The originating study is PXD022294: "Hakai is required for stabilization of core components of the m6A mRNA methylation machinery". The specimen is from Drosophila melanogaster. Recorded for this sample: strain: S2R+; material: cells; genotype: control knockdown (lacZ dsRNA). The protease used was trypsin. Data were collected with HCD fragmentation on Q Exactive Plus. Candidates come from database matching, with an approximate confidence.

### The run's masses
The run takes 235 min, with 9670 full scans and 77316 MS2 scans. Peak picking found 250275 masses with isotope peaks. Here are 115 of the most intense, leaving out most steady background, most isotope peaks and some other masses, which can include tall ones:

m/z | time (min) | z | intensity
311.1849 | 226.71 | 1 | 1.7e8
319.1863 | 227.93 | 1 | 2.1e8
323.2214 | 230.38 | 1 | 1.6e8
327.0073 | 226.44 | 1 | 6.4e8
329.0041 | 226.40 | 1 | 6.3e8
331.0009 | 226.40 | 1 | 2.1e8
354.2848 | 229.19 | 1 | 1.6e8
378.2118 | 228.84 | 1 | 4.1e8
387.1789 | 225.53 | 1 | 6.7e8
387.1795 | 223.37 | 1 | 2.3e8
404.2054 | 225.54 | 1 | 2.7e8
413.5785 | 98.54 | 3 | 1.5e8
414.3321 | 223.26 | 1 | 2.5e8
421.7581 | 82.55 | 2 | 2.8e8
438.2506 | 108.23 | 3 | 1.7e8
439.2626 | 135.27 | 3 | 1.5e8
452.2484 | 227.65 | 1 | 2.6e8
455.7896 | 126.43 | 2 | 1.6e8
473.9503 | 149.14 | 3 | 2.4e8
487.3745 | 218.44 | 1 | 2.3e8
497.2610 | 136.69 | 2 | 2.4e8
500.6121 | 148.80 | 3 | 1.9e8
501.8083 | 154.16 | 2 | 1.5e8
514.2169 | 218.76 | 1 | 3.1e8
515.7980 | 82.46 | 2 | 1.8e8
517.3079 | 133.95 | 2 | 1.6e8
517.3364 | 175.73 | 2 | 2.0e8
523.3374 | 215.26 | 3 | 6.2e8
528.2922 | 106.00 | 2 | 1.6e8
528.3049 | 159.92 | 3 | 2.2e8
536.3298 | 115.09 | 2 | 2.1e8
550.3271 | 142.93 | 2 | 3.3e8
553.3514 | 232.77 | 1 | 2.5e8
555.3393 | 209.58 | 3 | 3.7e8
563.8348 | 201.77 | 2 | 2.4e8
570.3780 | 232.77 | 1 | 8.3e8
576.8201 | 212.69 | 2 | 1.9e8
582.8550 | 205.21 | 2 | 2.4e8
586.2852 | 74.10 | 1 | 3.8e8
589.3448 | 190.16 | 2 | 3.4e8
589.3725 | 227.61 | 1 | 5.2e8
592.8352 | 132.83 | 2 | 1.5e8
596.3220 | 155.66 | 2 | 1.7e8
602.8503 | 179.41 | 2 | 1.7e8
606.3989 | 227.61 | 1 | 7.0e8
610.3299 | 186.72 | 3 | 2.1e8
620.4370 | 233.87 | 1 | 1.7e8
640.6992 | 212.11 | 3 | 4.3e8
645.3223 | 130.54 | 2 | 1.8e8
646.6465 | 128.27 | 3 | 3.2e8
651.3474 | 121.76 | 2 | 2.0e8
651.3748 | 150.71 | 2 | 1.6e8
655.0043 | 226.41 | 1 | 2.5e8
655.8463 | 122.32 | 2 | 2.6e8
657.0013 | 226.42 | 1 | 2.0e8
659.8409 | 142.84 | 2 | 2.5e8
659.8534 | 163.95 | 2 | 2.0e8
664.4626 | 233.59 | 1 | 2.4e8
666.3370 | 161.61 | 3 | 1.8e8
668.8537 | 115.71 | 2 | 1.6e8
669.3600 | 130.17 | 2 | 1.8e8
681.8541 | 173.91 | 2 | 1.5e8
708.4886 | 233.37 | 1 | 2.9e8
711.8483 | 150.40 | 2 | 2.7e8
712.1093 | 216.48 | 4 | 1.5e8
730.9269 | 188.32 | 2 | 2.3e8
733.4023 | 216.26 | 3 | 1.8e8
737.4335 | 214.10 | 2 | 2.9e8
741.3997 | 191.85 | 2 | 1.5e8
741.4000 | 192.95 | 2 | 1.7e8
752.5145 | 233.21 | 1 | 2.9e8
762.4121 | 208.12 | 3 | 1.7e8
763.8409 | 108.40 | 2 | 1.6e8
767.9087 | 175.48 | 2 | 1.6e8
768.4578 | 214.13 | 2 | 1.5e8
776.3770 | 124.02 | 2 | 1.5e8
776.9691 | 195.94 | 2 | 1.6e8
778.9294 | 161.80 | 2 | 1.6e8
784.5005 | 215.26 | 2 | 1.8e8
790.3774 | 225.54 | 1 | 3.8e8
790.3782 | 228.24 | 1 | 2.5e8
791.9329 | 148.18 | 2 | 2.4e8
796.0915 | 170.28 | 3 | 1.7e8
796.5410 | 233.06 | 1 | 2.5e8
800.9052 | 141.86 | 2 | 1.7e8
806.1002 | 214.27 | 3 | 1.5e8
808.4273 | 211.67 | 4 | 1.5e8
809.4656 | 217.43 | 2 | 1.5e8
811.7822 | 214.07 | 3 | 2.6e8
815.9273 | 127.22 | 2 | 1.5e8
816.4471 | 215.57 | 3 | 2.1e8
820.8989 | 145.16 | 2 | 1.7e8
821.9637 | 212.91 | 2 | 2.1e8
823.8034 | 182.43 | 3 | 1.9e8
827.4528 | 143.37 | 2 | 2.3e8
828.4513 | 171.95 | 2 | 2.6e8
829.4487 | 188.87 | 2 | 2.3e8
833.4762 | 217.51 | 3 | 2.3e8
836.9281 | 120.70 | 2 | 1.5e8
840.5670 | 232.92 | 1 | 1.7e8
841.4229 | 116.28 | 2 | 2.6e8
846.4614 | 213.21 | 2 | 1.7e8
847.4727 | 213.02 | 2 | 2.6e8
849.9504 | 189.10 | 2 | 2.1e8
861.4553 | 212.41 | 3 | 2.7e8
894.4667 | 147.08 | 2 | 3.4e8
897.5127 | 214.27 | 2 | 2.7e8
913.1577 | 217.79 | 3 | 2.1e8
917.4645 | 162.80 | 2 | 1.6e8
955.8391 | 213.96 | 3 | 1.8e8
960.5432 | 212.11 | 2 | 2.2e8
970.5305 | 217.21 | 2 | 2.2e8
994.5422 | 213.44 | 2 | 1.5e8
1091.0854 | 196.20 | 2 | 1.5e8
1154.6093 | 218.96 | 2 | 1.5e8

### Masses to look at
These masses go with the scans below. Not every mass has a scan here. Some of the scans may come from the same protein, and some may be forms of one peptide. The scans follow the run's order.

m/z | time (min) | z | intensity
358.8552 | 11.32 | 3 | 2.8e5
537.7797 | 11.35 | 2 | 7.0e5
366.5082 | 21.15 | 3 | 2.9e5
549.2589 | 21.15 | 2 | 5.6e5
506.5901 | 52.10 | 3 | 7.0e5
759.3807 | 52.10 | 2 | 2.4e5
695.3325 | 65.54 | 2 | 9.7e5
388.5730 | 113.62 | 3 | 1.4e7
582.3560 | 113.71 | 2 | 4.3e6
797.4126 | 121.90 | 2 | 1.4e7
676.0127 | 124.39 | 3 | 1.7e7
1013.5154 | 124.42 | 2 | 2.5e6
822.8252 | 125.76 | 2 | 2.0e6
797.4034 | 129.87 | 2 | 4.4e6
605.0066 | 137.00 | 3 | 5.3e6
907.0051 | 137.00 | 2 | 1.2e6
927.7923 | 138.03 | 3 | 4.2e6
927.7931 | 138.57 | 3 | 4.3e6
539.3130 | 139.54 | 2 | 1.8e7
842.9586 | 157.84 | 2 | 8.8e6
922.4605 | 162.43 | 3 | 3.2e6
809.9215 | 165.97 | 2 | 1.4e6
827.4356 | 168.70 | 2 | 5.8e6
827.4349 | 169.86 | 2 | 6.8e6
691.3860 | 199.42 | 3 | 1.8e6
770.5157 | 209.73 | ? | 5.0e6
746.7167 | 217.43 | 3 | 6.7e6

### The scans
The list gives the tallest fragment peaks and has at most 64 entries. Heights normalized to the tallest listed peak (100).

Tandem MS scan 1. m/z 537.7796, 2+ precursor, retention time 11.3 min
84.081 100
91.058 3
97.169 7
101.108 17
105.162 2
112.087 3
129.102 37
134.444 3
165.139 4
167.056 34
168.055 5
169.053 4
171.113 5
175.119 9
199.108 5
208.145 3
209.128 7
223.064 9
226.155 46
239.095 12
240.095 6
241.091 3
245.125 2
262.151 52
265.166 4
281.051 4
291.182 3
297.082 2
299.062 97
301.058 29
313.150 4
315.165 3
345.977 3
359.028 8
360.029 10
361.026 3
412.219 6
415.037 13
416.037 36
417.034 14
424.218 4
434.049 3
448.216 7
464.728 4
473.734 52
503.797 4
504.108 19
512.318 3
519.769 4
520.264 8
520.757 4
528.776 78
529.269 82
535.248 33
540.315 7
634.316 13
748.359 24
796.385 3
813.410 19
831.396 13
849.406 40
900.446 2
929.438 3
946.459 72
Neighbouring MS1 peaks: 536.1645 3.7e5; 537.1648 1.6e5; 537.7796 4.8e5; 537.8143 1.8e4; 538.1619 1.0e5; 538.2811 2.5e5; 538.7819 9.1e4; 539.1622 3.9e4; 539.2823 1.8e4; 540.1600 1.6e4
Peptide candidates:
* KPTNVSGESR (99%)
From: Ubiquitin conjugation factor E4 B (Ube4B, Q9VK44)
Fragment matches:
84.08	Imm-K-NH3
101.11	a1+
112.09	Imm-R-NH3
171.11	PT-CO internal
175.12	y1+
199.11	PT internal
208.15	b2-H2O+
209.13	b2-NH3+
226.16	b2+
245.13	y2-NH3+
262.15	y2+
313.15	PTN internal
315.17	TNV internal
412.22	PTNV internal
424.22	b4-NH3+
448.22	y4+
464.73	y9-H2O++
473.73	y9++
512.32	a5+
528.78	precursor-H2O++
529.27	precursor-NH3++
535.25	y5+
540.32	b5+
634.32	y6+
748.36	y7+
796.39	b8-NH3+
813.41	b8+
831.40	y8-H2O+
849.41	y8+
900.45	b9+
929.44	y9-NH3+
946.46	y9+

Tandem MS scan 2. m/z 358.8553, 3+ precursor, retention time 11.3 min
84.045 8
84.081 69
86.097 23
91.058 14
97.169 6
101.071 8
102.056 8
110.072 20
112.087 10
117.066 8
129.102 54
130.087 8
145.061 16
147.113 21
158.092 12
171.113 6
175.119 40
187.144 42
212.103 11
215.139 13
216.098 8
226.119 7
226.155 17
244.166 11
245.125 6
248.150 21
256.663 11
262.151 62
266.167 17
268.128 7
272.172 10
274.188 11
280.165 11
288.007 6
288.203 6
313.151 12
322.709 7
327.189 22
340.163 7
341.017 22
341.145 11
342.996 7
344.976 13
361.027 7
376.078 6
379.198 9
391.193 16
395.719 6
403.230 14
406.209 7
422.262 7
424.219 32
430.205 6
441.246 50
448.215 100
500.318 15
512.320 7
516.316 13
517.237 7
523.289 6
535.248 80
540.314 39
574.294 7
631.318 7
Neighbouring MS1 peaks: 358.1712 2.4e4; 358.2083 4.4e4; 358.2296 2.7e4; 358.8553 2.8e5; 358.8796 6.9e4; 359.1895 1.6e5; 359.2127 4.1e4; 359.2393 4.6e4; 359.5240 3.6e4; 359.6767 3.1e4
Same neutral mass as scan 1, at another charge and at about the same time. The peaks in common include scan 1's b2+, b5+, y1+, y2+, y4+ and y5+.
Peptide candidates:
* KPTNVSGESR (99%)
From: Ubiquitin conjugation factor E4 B (Ube4B, Q9VK44)
Fragment matches:
84.05	Imm-E-H2O
84.08	Imm-K-NH3
102.06	Imm-E
112.09	Imm-R-NH3
117.07	SG-CO internal
145.06	SG internal
158.09	y1-NH3+
175.12	y1+
216.10	y4-NH3++
226.16	b2+
245.13	y2-NH3+
262.15	y2+
268.13	y5++
313.15	PTN internal
391.19	y3+
424.22	b4-NH3+
430.21	y4-H2O+
441.25	b4+
448.22	y4+
512.32	a5+
517.24	y5-H2O+
523.29	b5-NH3+
535.25	y5+
540.31	b5+

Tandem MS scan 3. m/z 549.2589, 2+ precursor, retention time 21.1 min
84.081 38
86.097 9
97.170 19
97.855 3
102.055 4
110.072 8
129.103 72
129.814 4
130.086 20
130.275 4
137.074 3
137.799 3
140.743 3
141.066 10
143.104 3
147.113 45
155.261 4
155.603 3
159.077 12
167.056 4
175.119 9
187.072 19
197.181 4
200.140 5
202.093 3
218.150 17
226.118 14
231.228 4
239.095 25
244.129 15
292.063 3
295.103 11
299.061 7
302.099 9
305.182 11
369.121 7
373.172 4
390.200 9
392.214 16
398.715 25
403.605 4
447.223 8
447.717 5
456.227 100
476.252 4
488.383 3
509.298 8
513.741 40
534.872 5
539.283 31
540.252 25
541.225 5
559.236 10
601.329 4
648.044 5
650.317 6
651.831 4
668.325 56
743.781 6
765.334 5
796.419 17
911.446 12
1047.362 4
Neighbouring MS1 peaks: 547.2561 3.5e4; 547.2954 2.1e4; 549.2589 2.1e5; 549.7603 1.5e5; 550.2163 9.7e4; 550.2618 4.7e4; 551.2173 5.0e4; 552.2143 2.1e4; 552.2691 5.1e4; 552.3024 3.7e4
Peptide candidates:
* ADDKEFSSAK (99%)
From: Ubiquitin conjugation factor E4 B (Ube4B, Q9VK44)
Fragment matches:
84.08	Imm-K-NH3
102.06	Imm-E
129.10	y1-H2O+
130.09	y1-NH3+
147.11	y1+
159.08	a2+
187.07	b2+
200.14	y2-H2O+
218.15	y2+
244.13	DK internal
302.10	b3+
305.18	y3+
373.17	DKE internal
390.20	y7-NH3++
392.21	y4+
398.72	y7++
447.22	y8-H2O++
447.72	y8-NH3++
456.23	y8++
513.74	y9++
539.28	y5+
540.25	precursor-H2O++
541.23	b5-H2O+
559.24	b5+
650.32	y6-H2O+
668.33	y6+
796.42	y7+
911.45	y8+

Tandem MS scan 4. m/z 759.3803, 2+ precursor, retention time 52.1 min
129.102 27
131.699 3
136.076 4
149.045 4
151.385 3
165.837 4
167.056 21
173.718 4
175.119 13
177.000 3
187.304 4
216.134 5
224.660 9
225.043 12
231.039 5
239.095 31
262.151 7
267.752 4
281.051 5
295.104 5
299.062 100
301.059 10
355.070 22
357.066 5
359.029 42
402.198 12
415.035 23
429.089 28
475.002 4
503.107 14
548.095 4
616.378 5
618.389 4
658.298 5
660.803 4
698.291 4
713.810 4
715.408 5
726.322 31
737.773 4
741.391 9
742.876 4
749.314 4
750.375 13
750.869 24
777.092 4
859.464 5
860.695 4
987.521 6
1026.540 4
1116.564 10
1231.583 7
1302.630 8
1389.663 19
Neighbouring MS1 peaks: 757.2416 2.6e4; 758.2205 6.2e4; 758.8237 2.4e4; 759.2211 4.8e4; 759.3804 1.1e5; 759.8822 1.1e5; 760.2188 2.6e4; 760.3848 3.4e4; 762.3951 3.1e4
Peptide candidates:
* KSADEQNEQLLSR (99%)
From: Ubiquitin conjugation factor E4 B (Ube4B, Q9VK44)
Fragment matches:
175.12	y1+
216.13	b2+
262.15	y2+
402.20	b4+
616.38	y5+
750.38	precursor-H2O++
750.87	precursor-NH3++
859.46	y7+
987.52	y8+
1116.56	y9+
1231.58	y10+
1302.63	y11+
1389.66	y12+

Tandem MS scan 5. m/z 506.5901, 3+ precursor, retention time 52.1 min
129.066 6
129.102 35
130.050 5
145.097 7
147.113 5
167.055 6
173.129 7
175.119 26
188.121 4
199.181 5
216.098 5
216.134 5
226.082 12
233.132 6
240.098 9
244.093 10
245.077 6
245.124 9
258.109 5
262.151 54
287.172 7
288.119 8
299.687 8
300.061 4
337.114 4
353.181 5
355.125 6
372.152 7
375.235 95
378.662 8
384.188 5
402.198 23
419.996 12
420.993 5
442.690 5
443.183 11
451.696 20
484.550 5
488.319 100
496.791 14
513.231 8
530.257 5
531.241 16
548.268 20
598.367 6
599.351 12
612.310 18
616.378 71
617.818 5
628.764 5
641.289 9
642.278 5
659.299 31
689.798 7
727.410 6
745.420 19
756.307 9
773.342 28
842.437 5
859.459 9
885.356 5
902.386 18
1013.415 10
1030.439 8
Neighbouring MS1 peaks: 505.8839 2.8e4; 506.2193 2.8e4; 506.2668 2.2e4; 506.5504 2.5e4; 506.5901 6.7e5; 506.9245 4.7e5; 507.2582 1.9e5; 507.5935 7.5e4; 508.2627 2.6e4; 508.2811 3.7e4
Same neutral mass as scan 4, at another charge and at about the same time. The peaks in common include that scan's b2+, b4+, y1+, y2+, y5+ and y7+.
Peptide candidates:
* KSADEQNEQLLSR (99%)
From: Ubiquitin conjugation factor E4 B (Ube4B, Q9VK44)
Fragment matches:
175.12	y1+
188.12	y3++
216.10	NE-CO internal
216.13	b2+
226.08	NE-H2O internal
240.10	EQ-H2O internal
244.09	NE internal
245.08	DE internal
245.12	y2-NH3+
258.11	EQ internal
262.15	y2+
287.17	b3+
299.69	y5-H2O++
372.15	EQN internal
375.24	y3+
378.66	b7-NH3++
384.19	b4-H2O+
402.20	b4+
442.69	b8-H2O++
443.18	b8-NH3++
451.70	b8++
488.32	y4+
513.23	b5-H2O+
531.24	b5+
598.37	y5-H2O+
599.35	y5-NH3+
616.38	y5+
641.29	b6-H2O+
642.28	b6-NH3+
659.30	b6+
727.41	y6-H2O+
745.42	y6+
773.34	b7+
842.44	y7-NH3+
859.46	y7+
885.36	b8-NH3+
902.39	b8+
1013.42	b9-NH3+
1030.44	b9+

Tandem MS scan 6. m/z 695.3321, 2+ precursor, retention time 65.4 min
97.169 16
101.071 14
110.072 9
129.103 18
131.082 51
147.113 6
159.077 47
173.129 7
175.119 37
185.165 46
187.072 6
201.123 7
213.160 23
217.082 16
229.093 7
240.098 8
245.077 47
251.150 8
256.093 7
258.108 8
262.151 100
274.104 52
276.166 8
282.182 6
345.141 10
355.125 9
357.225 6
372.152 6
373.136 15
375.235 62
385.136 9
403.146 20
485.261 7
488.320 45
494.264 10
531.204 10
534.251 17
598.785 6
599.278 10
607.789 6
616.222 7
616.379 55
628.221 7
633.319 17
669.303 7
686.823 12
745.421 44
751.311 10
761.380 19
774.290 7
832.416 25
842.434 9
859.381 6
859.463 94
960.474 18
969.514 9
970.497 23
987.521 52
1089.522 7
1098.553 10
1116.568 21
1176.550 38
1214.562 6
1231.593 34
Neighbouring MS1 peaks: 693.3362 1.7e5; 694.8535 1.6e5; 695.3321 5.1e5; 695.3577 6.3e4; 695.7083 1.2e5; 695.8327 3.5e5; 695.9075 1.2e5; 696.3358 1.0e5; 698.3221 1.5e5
Against scan 4, the neutral mass is about 128.10 Da lighter. Recurring here: that scan's y1+, y2+, y5+, y7+, y8+, y9+ and y10+. Moved by the same mass: scan 4's b4+ to 274.10 (b3+ here).
Peptide candidates:
* SADEQNEQLLSR (99%)
From: Ubiquitin conjugation factor E4 B (Ube4B, Q9VK44)
Fragment matches:
101.07	Imm-Q
131.08	a2+
159.08	b2+
173.13	LS-CO internal
175.12	y1+
187.07	AD internal
201.12	LS internal
217.08	DE-CO internal
240.10	EQ-H2O internal
245.08	DE internal
256.09	b3-H2O+
258.11	EQ internal
262.15	y2+
274.10	b3+
355.13	DEQ-H2O internal
357.23	y3-H2O+
372.15	EQN internal
373.14	DEQ internal
375.24	y3+
385.14	b4-H2O+
403.15	b4+
485.26	y8-H2O++
488.32	y4+
494.26	y8++
531.20	b5+
607.79	y10-NH3++
616.38	y5+
628.22	b6-NH3+
686.82	precursor-NH3++
745.42	y6+
774.29	b7+
842.43	y7-NH3+
859.46	y7+
969.51	y8-H2O+
970.50	y8-NH3+
987.52	y8+
1098.55	y9-H2O+
1116.57	y9+
1214.56	y10-NH3+
1231.59	y10+
Probably mixed in: VLSEQAQVEETR (2+), giving b2+ 213.16, y2+ 276.17, y4+ 534.25, y5+ 633.32, y6+ 761.38, y7+ 832.42, y8+ 960.47, y9+ 1089.52, y10+ 1176.55

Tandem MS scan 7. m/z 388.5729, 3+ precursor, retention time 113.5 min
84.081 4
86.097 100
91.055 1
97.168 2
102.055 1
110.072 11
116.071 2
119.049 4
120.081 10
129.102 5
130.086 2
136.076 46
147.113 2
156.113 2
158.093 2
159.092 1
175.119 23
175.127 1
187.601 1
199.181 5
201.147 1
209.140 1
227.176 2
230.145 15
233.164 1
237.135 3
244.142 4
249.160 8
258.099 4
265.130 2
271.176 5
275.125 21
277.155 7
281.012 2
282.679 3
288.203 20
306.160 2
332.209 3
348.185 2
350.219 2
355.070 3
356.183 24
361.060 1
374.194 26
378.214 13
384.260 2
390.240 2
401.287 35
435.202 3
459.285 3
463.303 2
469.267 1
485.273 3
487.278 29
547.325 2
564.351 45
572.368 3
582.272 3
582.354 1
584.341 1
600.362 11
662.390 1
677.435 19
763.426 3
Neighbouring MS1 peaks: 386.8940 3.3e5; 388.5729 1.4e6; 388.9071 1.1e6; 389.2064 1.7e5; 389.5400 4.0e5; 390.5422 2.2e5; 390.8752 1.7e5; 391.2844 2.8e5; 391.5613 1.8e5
Peptide candidates:
* HHVLLYLIR (99%)
From: Ubiquitin conjugation factor E4 B (Ube4B, Q9VK44)
Fragment matches:
86.10	Imm-L/I
110.07	Imm-H
136.08	Imm-Y
158.09	y1-NH3+
175.12	y1+
187.60	b3++
199.18	LL-CO internal
201.15	y3++
209.14	HV-CO internal
227.18	LL internal
237.14	HV internal
244.14	b4++
249.16	LY-CO internal
271.18	y2-NH3+
275.13	b2+
277.16	LY internal
282.68	y4++
288.20	y2+
350.22	HVL internal
356.18	b3-H2O+
374.19	b3+
384.26	y3-NH3+
390.24	LLY internal
401.29	y3+
459.29	a4+
463.30	HVLL internal
469.27	b4-H2O+
487.28	b4+
547.33	y4-NH3+
564.35	y4+
572.37	a5+
582.35	b5-H2O+
600.36	b5+
677.44	y5+
763.43	b6+

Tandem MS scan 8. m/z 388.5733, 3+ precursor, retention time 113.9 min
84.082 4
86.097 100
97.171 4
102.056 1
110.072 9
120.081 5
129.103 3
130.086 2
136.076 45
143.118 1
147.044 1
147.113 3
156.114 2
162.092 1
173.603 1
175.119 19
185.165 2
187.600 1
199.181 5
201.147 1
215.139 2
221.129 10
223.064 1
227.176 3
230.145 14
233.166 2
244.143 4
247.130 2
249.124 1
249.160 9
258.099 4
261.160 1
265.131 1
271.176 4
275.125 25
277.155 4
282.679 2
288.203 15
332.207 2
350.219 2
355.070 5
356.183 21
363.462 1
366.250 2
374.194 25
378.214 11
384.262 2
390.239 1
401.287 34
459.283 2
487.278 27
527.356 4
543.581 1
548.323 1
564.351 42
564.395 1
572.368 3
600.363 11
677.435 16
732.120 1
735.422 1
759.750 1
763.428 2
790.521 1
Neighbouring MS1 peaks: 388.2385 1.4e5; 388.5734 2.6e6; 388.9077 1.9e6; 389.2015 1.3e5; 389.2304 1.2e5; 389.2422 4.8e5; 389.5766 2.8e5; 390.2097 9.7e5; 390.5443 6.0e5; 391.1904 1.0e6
Same precursor as scan 7 and at about the same time. The peaks in common include scan 7's b6+, y1+, y2+, y3+, y3++, y4+, y4++ and y5+.
Peptide candidates:
* HHVLLYLIR (99%)
From: Ubiquitin conjugation factor E4 B (Ube4B, Q9VK44)
Fragment matches:
86.10	Imm-L/I
110.07	Imm-H
136.08	Imm-Y
175.12	y1+
187.60	b3++
199.18	LL-CO internal
201.15	y3++
227.18	LL internal
244.14	b4++
247.13	a2+
249.16	LY-CO internal
271.18	y2-NH3+
275.13	b2+
277.16	LY internal
282.68	y4++
288.20	y2+
350.22	HVL internal
356.18	b3-H2O+
374.19	b3+
384.26	y3-NH3+
390.24	LLY internal
401.29	y3+
459.28	a4+
487.28	b4+
564.35	y4+
572.37	a5+
600.36	b5+
677.44	y5+
763.43	b6+
790.52	y6+

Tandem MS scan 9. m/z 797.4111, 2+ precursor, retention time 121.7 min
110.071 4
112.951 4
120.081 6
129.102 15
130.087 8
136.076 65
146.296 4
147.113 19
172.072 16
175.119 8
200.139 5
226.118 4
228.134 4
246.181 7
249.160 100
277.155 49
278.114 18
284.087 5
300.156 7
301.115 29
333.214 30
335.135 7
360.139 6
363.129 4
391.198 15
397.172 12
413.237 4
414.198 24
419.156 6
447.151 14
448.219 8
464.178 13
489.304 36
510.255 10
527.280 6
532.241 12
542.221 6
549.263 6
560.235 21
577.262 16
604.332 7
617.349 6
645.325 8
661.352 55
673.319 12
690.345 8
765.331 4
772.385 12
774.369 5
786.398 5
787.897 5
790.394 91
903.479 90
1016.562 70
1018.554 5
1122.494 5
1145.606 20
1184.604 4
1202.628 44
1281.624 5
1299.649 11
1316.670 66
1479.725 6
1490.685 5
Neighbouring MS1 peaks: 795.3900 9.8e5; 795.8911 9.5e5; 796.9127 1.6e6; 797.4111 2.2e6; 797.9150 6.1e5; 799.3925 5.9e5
Peptide candidates:
* IYNGELIEGDGVSVK at M+1 (99%)
From: Ubiquitin conjugation factor E4 B (Ube4B, Q9VK44)
Fragment matches:
129.10	y1-H2O+
130.09	y1-NH3+
136.08	Imm-Y
147.11	y1+
172.07	NG internal
246.18	y2+
249.16	a2+
277.16	b2+
278.11	YN internal
300.16	GEL internal
301.12	NGE internal
333.21	y3+
335.14	YNG internal
391.20	b3+
413.24	GELI internal
414.20	NGEL internal
448.22	b4+
464.18	YNGE internal
489.30	y5+
549.26	a5+
560.24	b5-NH3+
577.26	b5+
604.33	y6+
661.35	y7+
673.32	b6-NH3+
690.35	b6+
772.39	y8-H2O+
786.40	b7-NH3+
790.39	y8+
903.48	y9+
1016.56	y10+
1145.61	y11+
1202.63	y12+
1299.65	y13-NH3+
1316.67	y13+
1479.73	y14+

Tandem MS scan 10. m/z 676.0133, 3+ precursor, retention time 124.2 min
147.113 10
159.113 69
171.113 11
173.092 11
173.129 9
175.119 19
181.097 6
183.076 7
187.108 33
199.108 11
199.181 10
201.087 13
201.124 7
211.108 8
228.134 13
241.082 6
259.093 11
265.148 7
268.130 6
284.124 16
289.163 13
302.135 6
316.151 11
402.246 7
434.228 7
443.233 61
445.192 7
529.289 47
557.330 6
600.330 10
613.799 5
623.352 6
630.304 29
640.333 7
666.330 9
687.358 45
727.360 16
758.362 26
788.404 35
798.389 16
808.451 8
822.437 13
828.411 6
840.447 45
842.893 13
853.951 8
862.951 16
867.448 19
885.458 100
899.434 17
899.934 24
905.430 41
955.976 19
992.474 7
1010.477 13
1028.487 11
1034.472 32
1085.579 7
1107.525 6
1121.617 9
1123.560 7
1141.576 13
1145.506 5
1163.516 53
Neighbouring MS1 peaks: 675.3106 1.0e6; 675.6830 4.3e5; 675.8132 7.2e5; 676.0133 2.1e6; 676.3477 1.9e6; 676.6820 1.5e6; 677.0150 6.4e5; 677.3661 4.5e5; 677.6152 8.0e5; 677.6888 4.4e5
Peptide candidates:
* EATPGEKEVSLPTSAPAWR (99%)
From: Ubiquitin conjugation factor E4 B (Ube4B, Q9VK44)
Fragment matches:
159.11	VS-CO internal
171.11	TP-CO internal
173.09	a2+
173.13	SL-CO internal
175.12	y1+
181.10	TP-H2O internal
183.08	b2-H2O+
187.11	VS internal
199.11	TP internal
201.09	b2+
201.12	SL internal
265.15	y4++
284.12	b3-H2O+
302.14	b3+
316.15	EVS internal
434.23	y8-H2O++
443.23	y8++
529.29	y4+
600.33	y5+
640.33	PGEKEV internal
687.36	y6+
788.40	y7+
853.95	y16-H2O++
862.95	y16++
867.45	y8-H2O+
885.46	y8+
1010.48	b10-H2O+
1028.49	b10+
1085.58	y10+
1123.56	b11-H2O+
1141.58	b11+

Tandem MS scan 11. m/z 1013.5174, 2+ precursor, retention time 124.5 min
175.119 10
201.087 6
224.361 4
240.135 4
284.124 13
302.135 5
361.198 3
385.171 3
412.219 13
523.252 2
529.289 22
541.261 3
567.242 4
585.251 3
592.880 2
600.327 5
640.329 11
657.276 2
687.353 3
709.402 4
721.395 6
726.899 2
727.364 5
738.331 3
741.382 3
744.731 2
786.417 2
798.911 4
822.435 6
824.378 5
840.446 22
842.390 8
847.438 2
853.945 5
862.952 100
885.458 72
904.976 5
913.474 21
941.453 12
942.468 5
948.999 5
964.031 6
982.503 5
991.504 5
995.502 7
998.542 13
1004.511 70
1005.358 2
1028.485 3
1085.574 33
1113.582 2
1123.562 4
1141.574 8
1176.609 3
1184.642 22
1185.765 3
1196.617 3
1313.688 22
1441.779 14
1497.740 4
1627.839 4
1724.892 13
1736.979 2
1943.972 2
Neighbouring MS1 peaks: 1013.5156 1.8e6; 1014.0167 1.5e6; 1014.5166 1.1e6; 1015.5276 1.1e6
The same neutral mass as scan 10, in a different charge state and at about the same time. The peaks in common include scan 10's b11+, y1+, y4+, y5+, y6+, y8+, y10+ and y16++.
Peptide candidates:
* EATPGEKEVSLPTSAPAWR (99%)
From: Ubiquitin conjugation factor E4 B (Ube4B, Q9VK44)
Fragment matches:
175.12	y1+
201.09	b2+
240.14	APA internal
284.12	b3-H2O+
302.14	b3+
361.20	y2+
385.17	TPGE internal
412.22	PGEK internal
529.29	y4+
541.26	PGEKE internal
567.24	b6-H2O+
585.25	b6+
600.33	y5+
640.33	PGEKEV internal
687.35	y6+
721.40	y13++
824.38	b8-H2O+
842.39	b8+
853.95	y16-H2O++
862.95	y16++
885.46	y8+
913.47	y17++
941.45	b9+
949.00	y18++
998.54	y9+
1004.51	precursor-H2O++
1028.49	b10+
1085.57	y10+
1113.58	a11+
1123.56	b11-H2O+
1141.57	b11+
1184.64	y11+
1313.69	y12+
1441.78	y13+
1497.74	b15+
1627.84	y15+
1724.89	y16+

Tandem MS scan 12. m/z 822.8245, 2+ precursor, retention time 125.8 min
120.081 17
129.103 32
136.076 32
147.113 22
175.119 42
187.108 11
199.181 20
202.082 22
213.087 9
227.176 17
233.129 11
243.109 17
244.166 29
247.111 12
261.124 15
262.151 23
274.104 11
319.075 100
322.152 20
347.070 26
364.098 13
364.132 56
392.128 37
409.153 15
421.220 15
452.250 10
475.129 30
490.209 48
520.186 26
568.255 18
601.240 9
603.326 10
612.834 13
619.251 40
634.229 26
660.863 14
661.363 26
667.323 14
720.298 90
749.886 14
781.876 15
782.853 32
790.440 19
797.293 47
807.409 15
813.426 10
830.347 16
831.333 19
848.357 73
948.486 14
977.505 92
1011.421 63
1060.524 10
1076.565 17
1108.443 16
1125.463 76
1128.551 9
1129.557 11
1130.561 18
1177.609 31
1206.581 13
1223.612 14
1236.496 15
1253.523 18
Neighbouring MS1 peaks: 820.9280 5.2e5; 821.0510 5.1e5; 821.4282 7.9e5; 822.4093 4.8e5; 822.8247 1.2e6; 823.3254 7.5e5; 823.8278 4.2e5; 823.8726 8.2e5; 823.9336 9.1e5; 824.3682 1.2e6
Peptide candidates:
* C[+125.0477]YQNYQTEC[+125.0477]SR (99%)
From: Ubiquitin conjugation factor E4 B (Ube4B, Q9VK44)
Fragment matches:
136.08	Imm-Y
175.12	y1+
243.11	QN internal
262.15	y2+
364.13	a2+
392.13	b2+
490.21	y3+
520.19	b3+
601.24	y4-H2O+
619.25	y4+
634.23	b4+
720.30	y5+
797.29	b5+
830.35	y6-H2O+
831.33	y6-NH3+
848.36	y6+
1011.42	y7+
1108.44	y8-NH3+
1125.46	y8+
1236.50	y9-NH3+
1253.52	y9+

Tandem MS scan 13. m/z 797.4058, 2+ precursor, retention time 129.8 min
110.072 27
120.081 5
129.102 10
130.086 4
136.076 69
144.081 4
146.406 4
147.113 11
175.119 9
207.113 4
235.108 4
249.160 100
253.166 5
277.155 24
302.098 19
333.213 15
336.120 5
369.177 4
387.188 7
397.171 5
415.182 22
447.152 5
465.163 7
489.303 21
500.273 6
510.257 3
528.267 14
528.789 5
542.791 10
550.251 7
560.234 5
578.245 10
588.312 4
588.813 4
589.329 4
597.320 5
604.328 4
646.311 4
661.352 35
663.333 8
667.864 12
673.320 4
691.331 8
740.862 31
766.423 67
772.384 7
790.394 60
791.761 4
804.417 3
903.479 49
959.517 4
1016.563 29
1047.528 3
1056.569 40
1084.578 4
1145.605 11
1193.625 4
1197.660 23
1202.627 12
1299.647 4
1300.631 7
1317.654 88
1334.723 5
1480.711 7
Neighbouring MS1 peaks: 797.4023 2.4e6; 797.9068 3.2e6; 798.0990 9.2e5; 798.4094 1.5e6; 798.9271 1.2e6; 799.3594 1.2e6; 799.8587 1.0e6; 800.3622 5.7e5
Peptide candidates:
* IYN[+0.9840]GELIEGDGVSVK (99%)
From: Ubiquitin conjugation factor E4 B (Ube4B, Q9VK44)
Fragment matches:
129.10	y1-H2O+
130.09	y1-NH3+
136.08	Imm-Y
147.11	y1+
249.16	a2+
277.16	b2+
302.10	N[+0.9840]GE internal
333.21	y3+
336.12	YN[+0.9840]G internal
387.19	y8-NH3++
415.18	N[+0.9840]GEL internal
465.16	YN[+0.9840]GE internal
489.30	y5+
500.27	y10-NH3++
550.25	a5+
560.23	b5-H2O+
578.25	b5+
604.33	y6+
661.35	y7+
663.33	a6+
673.32	b6-H2O+
691.33	b6+
740.86	y14++
772.38	y8-H2O+
790.39	y8+
804.42	b7+
903.48	y9+
1016.56	y10+
1145.61	y11+
1202.63	y12+
1299.65	y13-H2O+
1300.63	y13-NH3+
1317.65	y13+
1480.71	y14+

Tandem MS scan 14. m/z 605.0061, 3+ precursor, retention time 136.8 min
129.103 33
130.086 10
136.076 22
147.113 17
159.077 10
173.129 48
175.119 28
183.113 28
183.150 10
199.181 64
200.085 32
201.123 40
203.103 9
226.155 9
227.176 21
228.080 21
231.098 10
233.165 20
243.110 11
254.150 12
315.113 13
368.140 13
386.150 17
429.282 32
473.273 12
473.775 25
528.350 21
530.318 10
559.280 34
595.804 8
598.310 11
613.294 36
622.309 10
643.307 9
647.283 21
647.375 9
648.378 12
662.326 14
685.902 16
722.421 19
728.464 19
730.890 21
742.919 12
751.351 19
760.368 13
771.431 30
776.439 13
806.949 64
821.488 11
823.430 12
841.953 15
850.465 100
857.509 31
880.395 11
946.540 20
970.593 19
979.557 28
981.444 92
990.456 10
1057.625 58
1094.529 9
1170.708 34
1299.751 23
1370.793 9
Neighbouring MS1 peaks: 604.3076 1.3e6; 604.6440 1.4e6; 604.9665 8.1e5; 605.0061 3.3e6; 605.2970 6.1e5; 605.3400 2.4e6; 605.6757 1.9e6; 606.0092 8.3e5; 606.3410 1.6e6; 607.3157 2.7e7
Peptide candidates:
* ISAGNAELSIETVVGPKK (99%)
From: Ubiquitin conjugation factor E4 B (Ube4B, Q9VK44)
Fragment matches:
129.10	y1-H2O+
130.09	y1-NH3+
147.11	y1+
159.08	SA internal
173.13	a2+
183.11	b2-H2O+
201.12	b2+
203.10	ET-CO internal
226.16	PK internal
231.10	ET internal
243.11	AGN internal
254.15	b3-H2O+
429.28	y4+
528.35	y5+
643.31	b7+
685.90	y13++
728.46	y7+
742.92	y14++
771.43	y15++
806.95	y16++
841.95	y17-NH3++
850.47	y17++
857.51	y8+
970.59	y9+
1057.63	y10+
1170.71	y11+
1299.75	y12+
1370.79	y13+

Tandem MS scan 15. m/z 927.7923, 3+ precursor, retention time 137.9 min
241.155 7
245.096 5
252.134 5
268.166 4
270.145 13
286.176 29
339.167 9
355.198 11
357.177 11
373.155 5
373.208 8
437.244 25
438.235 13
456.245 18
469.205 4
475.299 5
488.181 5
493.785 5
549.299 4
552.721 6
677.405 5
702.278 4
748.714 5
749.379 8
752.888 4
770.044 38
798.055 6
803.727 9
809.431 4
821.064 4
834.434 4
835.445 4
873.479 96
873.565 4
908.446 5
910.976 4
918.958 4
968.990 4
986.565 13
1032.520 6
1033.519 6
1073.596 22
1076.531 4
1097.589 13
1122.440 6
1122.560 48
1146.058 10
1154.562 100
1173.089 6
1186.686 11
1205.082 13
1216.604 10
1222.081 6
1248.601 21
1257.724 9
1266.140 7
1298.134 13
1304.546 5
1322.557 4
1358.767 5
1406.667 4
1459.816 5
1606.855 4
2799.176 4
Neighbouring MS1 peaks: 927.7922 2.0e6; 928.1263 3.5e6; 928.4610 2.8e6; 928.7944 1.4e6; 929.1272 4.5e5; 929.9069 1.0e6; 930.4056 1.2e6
Peptide candidates:
* SVVSTPM[+15.9949]QDVDM[+15.9949]TTALSLPTAEATKR (99%)
From: Ubiquitin conjugation factor E4 B (Ube4B, Q9VK44)
Fragment matches:
245.10	PM[+15.9949] internal
252.13	PTA-H2O internal
268.17	b3-H2O+
270.15	PTA internal
286.18	b3+
355.20	b4-H2O+
373.16	PM[+15.9949]Q internal
373.21	b4+
437.24	y8++
456.25	b5-H2O+
475.30	y4+
488.18	PM[+15.9949]QD internal
493.79	y9++
702.28	PM[+15.9949]QDVD internal
873.48	y8+
910.98	y17++
986.57	y9+
1032.52	y19++
1073.60	y10+
1122.56	y21-CH4SO++
1146.06	y21-NH3++
1154.56	y21++
1173.09	y22-CH4SO++
1186.69	y11+
1205.08	y22++
1216.60	y23-CH4SO++
1248.60	y23++
1257.72	y12+
1266.14	y24-CH4SO++
1298.13	y24++
1304.55	b12-H2O+
1322.56	b12+
1358.77	y13+
1459.82	y14+
1606.86	y15+

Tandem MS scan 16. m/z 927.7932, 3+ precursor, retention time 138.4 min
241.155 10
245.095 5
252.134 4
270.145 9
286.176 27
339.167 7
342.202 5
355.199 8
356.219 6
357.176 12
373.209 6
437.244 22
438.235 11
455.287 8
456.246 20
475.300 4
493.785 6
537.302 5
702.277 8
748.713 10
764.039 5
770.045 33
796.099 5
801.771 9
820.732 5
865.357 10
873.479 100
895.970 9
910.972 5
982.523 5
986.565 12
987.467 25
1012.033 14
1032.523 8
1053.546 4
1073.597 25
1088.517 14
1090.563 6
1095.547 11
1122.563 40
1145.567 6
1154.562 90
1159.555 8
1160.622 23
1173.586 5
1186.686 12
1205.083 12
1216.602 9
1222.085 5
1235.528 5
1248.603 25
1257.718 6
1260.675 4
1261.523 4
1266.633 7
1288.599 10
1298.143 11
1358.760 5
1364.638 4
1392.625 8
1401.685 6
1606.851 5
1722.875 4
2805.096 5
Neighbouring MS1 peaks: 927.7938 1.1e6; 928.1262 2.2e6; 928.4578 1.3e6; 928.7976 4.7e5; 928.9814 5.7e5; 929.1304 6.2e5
Same precursor as scan 15 and at about the same time. Shared peaks include scan 15's y13+, y15+, y17++, y19++, y21++, y22++, y23++ and y24++.
Peptide candidates:
* SVVSTPM[+15.9949]QDVDM[+15.9949]TTALSLPTAEATKR (99%)
From: Ubiquitin conjugation factor E4 B (Ube4B, Q9VK44)
Fragment matches:
245.10	PM[+15.9949] internal
252.13	PTA-H2O internal
270.15	PTA internal
286.18	b3+
355.20	b4-H2O+
373.21	b4+
437.24	y8++
456.25	b5-H2O+
475.30	y4+
493.79	y9++
537.30	y10++
702.28	PM[+15.9949]QDVD internal
873.48	y8+
910.97	y17++
986.57	y9+
1032.52	y19++
1073.60	y10+
1122.56	y21-CH4SO++
1145.57	y21-H2O++
1154.56	y21++
1186.69	y11+
1205.08	y22++
1216.60	y23-CH4SO++
1248.60	y23++
1257.72	y12+
1298.14	y24++
1358.76	y13+
1606.85	y15+

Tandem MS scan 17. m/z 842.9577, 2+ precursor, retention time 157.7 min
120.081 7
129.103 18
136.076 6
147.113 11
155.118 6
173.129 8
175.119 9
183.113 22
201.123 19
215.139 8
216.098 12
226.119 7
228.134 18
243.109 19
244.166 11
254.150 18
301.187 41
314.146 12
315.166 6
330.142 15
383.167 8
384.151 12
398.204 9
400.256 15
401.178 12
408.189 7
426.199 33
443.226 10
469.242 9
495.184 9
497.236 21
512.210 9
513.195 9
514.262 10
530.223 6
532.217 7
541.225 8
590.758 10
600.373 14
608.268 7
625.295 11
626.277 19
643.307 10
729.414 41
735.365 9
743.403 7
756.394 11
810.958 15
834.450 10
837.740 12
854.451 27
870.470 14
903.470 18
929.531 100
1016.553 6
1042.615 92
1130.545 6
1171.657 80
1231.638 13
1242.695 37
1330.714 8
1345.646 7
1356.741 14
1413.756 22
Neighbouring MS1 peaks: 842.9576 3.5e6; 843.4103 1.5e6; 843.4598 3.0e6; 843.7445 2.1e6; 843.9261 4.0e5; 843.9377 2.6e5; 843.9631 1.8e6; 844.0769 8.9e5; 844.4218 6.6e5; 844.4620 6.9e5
Against scan 14, the neutral mass is about 128.10 Da lighter. The peaks in common include scan 14's b2+, b7+ and y1+. Shifted by that mass: scan 14's y4+ to 301.19 (y3+ here), y5+ to 400.26 (y4+ here), y7+ to 600.37 (y6+ here), y8+ to 729.41 (y7+ here), y10+ to 929.53 (y9+ here).
Peptide candidates:
* ISAGNAELSIETVVGPK (99%)
From: Ubiquitin conjugation factor E4 B (Ube4B, Q9VK44)
Fragment matches:
129.10	y1-H2O+
147.11	y1+
173.13	a2+
183.11	b2-H2O+
201.12	b2+
216.10	SAG internal
243.11	AGN internal
244.17	y2+
254.15	b3-H2O+
301.19	y3+
314.15	AGNA internal
330.14	SAGN internal
400.26	y4+
426.20	b5-NH3+
443.23	b5+
497.24	b6-NH3+
514.26	b6+
600.37	y6+
625.30	b7-H2O+
626.28	b7-NH3+
643.31	b7+
729.41	y7+
756.39	b8+
834.45	precursor-NH3++
929.53	y9+
1042.62	y10+
1171.66	y11+
1242.70	y12+
1356.74	y13+
1413.76	y14+

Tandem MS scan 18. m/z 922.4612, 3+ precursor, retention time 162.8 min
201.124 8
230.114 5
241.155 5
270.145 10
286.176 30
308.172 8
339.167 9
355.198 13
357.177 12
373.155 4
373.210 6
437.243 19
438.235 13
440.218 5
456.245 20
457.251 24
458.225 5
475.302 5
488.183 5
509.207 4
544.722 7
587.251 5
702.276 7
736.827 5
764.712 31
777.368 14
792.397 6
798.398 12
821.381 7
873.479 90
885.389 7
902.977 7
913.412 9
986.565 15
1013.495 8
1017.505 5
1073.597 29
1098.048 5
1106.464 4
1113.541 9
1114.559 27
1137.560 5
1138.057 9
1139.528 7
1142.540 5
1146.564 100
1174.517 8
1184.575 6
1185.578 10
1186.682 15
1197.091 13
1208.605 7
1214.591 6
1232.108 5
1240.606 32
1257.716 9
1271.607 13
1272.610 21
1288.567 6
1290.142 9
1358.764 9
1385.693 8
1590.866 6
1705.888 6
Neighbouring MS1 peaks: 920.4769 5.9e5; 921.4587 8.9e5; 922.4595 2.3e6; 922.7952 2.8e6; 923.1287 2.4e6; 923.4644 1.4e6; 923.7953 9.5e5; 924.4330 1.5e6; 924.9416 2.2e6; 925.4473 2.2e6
Compared with scan 15, this peptide measures about 15.99 Da lighter. The peaks in common include that scan's y4+, y8+, y8++, y9+, y10+, y11+, y12+ and y13+. Moved by the same mass, divided by the ion's charge: scan 15's y15+ to 1590.87, y17++ to 902.98, y21++ to 1146.56, y22++ to 1197.09, y23++ to 1240.61.
Peptide candidates:
* SVVSTPM[+15.9949]QDVDMTTALSLPTAEATKR (98%)
From: Ubiquitin conjugation factor E4 B (Ube4B, Q9VK44)
Fragment matches:
201.12	LS internal
270.15	PTA internal
286.18	b3+
355.20	b4-H2O+
373.16	PM[+15.9949]Q internal
373.21	b4+
437.24	y8++
456.25	b5-H2O+
475.30	y4+
488.18	PM[+15.9949]QD internal
587.25	PM[+15.9949]QDV internal
702.28	PM[+15.9949]QDVD internal
873.48	y8+
902.98	y17++
986.57	y9+
1073.60	y10+
1098.05	y20++
1137.56	y21-H2O++
1138.06	y21-NH3++
1146.56	y21++
1186.68	y11+
1197.09	y22++
1208.61	y23-CH4SO++
1240.61	y23++
1257.72	y12+
1288.57	b12-H2O+
1290.14	y24++
1358.76	y13+
1590.87	y15+
1705.89	y16+
Probably mixed in: EVTGALSATVDC[+125.0477]IPGQR (2+), giving y4+ 457.25, b5+ 458.23, y6+ 798.40, y9+ 1113.54, y10+ 1184.58, y11+ 1271.61

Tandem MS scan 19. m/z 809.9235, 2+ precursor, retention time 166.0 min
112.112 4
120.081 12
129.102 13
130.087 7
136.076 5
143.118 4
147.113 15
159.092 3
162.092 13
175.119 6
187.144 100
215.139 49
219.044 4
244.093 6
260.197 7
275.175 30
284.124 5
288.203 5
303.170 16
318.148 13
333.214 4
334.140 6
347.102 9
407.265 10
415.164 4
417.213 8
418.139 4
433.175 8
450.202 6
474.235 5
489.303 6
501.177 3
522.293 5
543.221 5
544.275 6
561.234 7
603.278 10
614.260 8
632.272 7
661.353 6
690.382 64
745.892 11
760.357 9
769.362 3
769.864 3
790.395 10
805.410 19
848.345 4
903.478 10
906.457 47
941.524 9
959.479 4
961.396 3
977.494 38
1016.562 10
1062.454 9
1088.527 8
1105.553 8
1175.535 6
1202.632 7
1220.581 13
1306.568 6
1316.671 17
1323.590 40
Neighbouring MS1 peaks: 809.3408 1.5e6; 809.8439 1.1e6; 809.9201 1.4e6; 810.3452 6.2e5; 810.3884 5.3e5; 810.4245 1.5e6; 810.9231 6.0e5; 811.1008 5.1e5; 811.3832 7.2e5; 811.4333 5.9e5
Relative to scan 13, the neutral mass is about 25.04 Da heavier. Shared peaks include scan 13's y1+, y3+, y5+, y7+, y8+, y9+, y10+ and y12+. Moved by the same mass: that scan's b5+ to 603.28.
Peptide candidates:
* [+26.0157]-IYNGELIEGDGVSVK (85%)
* something unlisted (15%)
From: Ubiquitin conjugation factor E4 B (Ube4B, Q9VK44)
Fragment matches:
112.11	a1+
129.10	y1-H2O+
130.09	y1-NH3+
136.08	Imm-Y
147.11	y1+
275.18	a2+
303.17	b2+
333.21	y3+
417.21	b3+
474.24	b4+
489.30	y5+
603.28	b5+
661.35	y7+
790.40	y8+
903.48	y9+
1016.56	y10+
1202.63	y12+
1316.67	y13+

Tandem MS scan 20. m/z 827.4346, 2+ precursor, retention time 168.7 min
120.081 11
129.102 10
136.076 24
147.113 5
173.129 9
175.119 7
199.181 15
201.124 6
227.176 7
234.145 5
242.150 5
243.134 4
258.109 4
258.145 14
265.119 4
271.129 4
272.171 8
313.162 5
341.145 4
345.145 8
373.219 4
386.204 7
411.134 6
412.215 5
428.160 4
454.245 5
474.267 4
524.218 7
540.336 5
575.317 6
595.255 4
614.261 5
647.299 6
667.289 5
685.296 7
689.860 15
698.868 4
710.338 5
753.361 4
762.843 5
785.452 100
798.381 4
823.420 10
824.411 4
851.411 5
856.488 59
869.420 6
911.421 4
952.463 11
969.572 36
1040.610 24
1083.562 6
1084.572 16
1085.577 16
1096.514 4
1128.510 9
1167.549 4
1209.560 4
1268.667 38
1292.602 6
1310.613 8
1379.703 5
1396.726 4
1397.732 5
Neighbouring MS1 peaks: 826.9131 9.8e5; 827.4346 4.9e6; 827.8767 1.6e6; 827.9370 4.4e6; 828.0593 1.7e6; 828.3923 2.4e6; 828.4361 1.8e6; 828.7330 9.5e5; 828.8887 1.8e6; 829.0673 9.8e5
Peptide candidates:
* SGIQC[+125.0477]ALAPLTTTPR (99%)
From: Ubiquitin conjugation factor E4 B (Ube4B, Q9VK44)
Fragment matches:
175.12	y1+
242.15	IQ internal
258.15	b3+
272.17	y2+
373.22	y3+
386.20	b4+
428.16	QC[+125.0477]A internal
474.27	y4+
575.32	y5+
614.26	b5+
667.29	b6-H2O+
685.30	b6+
689.86	y12-H2O++
698.87	y12++
785.45	y7+
798.38	b7+
851.41	b8-H2O+
856.49	y8+
869.42	b8+
969.57	y9+
1040.61	y10+
1268.67	y11+
1379.70	y12-NH3+
1396.73	y12+
1397.73	y12+ isotope

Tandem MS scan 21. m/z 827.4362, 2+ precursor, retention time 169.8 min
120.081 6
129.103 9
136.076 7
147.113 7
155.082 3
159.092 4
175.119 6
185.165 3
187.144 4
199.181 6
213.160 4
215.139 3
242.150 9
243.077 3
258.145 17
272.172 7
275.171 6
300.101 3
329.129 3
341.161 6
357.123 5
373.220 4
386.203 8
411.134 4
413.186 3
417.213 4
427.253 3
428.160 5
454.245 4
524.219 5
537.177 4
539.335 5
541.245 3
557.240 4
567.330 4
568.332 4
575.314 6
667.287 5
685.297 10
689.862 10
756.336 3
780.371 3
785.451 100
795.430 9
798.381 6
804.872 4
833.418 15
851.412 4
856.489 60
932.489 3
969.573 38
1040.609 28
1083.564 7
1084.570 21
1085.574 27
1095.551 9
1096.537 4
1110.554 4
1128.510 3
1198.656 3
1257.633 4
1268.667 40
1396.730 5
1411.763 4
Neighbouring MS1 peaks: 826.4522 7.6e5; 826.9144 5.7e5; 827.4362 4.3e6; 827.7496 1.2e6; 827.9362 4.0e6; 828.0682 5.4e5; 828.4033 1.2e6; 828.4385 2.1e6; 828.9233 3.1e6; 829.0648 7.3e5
The same precursor as scan 20. Recurring here: that scan's y3+, y5+, y7+, y8+, y9+, y10+, y11+ and y12+.
Peptide candidates:
* SGIQC[+125.0477]ALAPLTTTPR (99%)
From: Ubiquitin conjugation factor E4 B (Ube4B, Q9VK44)
Fragment matches:
175.12	y1+
187.14	LT-CO internal
215.14	LT internal
242.15	IQ internal
258.15	b3+
272.17	y2+
300.10	C[+125.0477]A internal
329.13	QC[+125.0477]-CO internal
357.12	QC[+125.0477] internal
373.22	y3+
386.20	b4+
413.19	C[+125.0477]AL internal
428.16	QC[+125.0477]A internal
541.25	IQC[+125.0477]A internal
575.31	y5+
667.29	b6-H2O+
685.30	b6+
689.86	y12-H2O++
780.37	b7-H2O+
785.45	y7+
798.38	b7+
851.41	b8-H2O+
856.49	y8+
969.57	y9+
1040.61	y10+
1268.67	y11+
1396.73	y12+

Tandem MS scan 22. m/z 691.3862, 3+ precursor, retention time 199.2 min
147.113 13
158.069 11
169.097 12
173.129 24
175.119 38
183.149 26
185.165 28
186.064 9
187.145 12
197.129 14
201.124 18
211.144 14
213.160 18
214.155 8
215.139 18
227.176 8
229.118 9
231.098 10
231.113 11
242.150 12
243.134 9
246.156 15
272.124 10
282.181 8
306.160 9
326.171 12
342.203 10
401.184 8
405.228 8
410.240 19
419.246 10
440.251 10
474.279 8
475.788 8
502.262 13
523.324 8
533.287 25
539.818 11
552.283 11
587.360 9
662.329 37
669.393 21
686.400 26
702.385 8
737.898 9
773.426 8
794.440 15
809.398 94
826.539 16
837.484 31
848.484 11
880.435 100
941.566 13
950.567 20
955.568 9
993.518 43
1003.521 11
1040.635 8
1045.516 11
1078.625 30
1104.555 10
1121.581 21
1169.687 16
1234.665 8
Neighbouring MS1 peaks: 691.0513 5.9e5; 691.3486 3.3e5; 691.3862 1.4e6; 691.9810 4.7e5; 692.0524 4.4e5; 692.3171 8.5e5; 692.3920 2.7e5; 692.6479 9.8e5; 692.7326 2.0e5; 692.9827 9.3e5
Peptide candidates:
* KTPLTQPALQLAFEQVMR at M+1 (99%)
From: Ubiquitin conjugation factor E4 B (Ube4B, Q9VK44)
Fragment matches:
169.10	PA internal
175.12	y1+
183.15	PL-CO internal
187.15	LT-CO internal
197.13	LT-H2O internal
211.14	PL internal
214.16	LQ-CO internal
215.14	LT internal
242.15	LQ internal
282.18	PAL internal
306.16	y2+
405.23	y3+
410.24	b8-H2O++
419.25	b8++
440.25	PLTQ internal
475.79	b9++
523.32	b5-H2O+
533.29	y4+
539.82	b10++
552.28	y9-H2O++
662.33	y5+
669.39	b6+
809.40	y6+
837.48	b8+
880.44	y7+
950.57	b9+
993.52	y8+
1078.63	b10+
1104.56	y9-NH3+
1121.58	y9+
1234.67	y10+

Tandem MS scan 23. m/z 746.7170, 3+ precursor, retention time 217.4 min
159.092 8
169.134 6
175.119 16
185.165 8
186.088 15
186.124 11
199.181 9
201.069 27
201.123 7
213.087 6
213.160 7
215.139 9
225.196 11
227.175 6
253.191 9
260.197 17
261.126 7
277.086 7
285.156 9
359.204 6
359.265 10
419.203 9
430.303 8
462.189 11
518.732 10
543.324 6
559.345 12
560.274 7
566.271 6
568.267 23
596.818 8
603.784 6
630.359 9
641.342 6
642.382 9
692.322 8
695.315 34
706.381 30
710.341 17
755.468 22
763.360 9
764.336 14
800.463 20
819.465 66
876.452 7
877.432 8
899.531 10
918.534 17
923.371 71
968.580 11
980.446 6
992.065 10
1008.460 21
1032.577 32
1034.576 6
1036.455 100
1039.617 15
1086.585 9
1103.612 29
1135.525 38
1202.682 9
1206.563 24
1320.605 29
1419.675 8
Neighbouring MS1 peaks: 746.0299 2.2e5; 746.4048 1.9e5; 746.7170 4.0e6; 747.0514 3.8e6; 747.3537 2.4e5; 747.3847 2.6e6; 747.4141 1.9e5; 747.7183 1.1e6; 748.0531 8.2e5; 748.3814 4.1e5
Peptide candidates:
* RFDFEC[+125.0477]IVANVLM[+15.9949]EAVLK (99%)
From: Ubiquitin conjugation factor E4 B (Ube4B, Q9VK44)
Fragment matches:
185.17	IV-CO internal
186.09	AN internal
213.16	IV internal
260.20	y2+
261.13	LM[+15.9949] internal
277.09	M[+15.9949]E internal
285.16	VAN internal
359.27	y3+
419.20	b3+
430.30	y4+
462.19	b6++
518.73	b7++
559.35	y5+
566.27	b4+
568.27	b8++
603.78	b9++
642.38	y6-CH4SO+
695.32	b5+
706.38	y6+
710.34	b11++
755.47	y7-CH4SO+
819.47	y7+
918.53	y8+
923.37	b6+
968.58	y9-CH4SO+
1008.46	a7+
1032.58	y9+
1036.46	b7+
1039.62	y10-CH4SO+
1086.59	y10-NH3+
1103.61	y10+
1135.53	b8+
1202.68	y11+
1206.56	b9+
1320.61	b10+
1419.68	b11+

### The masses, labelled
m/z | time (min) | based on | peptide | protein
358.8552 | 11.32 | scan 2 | KPTNVSGESR | Ube4B
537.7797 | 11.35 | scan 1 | KPTNVSGESR | Ube4B
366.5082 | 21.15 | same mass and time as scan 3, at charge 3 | ADDKEFSSAK | Ube4B
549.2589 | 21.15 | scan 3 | ADDKEFSSAK | Ube4B
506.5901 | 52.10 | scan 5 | KSADEQNEQLLSR | Ube4B
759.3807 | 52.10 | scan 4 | KSADEQNEQLLSR | Ube4B
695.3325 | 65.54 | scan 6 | SADEQNEQLLSR | Ube4B
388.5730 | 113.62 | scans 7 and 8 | HHVLLYLIR | Ube4B
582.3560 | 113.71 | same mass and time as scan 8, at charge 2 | HHVLLYLIR | Ube4B
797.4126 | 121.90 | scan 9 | IYNGELIEGDGVSVK at M+1 | Ube4B
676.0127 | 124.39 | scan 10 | EATPGEKEVSLPTSAPAWR | Ube4B
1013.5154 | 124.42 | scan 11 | EATPGEKEVSLPTSAPAWR | Ube4B
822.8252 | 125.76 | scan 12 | C[+125.0477]YQNYQTEC[+125.0477]SR | Ube4B
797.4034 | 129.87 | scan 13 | IYN[+0.9840]GELIEGDGVSVK | Ube4B
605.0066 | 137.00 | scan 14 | ISAGNAELSIETVVGPKK | Ube4B
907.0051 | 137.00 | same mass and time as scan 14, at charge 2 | ISAGNAELSIETVVGPKK | Ube4B
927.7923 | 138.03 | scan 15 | SVVSTPM[+15.9949]QDVDM[+15.9949]TTALSLPTAEATKR | Ube4B
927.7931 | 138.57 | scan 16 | SVVSTPM[+15.9949]QDVDM[+15.9949]TTALSLPTAEATKR | Ube4B
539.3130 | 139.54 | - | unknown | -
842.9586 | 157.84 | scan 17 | ISAGNAELSIETVVGPK | Ube4B
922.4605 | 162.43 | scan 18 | SVVSTPM[+15.9949]QDVDMTTALSLPTAEATKR | Ube4B
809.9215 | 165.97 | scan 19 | [+26.0157]-IYNGELIEGDGVSVK | Ube4B
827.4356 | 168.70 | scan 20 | SGIQC[+125.0477]ALAPLTTTPR | Ube4B
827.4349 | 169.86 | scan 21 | SGIQC[+125.0477]ALAPLTTTPR | Ube4B
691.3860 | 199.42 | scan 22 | KTPLTQPALQLAFEQVMR at M+1 | Ube4B
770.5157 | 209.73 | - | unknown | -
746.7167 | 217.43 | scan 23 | RFDFEC[+125.0477]IVANVLM[+15.9949]EAVLK | Ube4B

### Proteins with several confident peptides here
- Scans 1, 2, 3, 4, 5, 6, 7, 8, 9, 10, 11, 12, 13, 14, 15, 16, 17, 18, 19, 20, 21, 22 and 23: 14 peptides of Ubiquitin conjugation factor E4 B (Ube4B, Q9VK44). These scans cover residues 89-113, 117-135, 149-174, 182-211, 241-283 and 347-384 of its 1217 residues.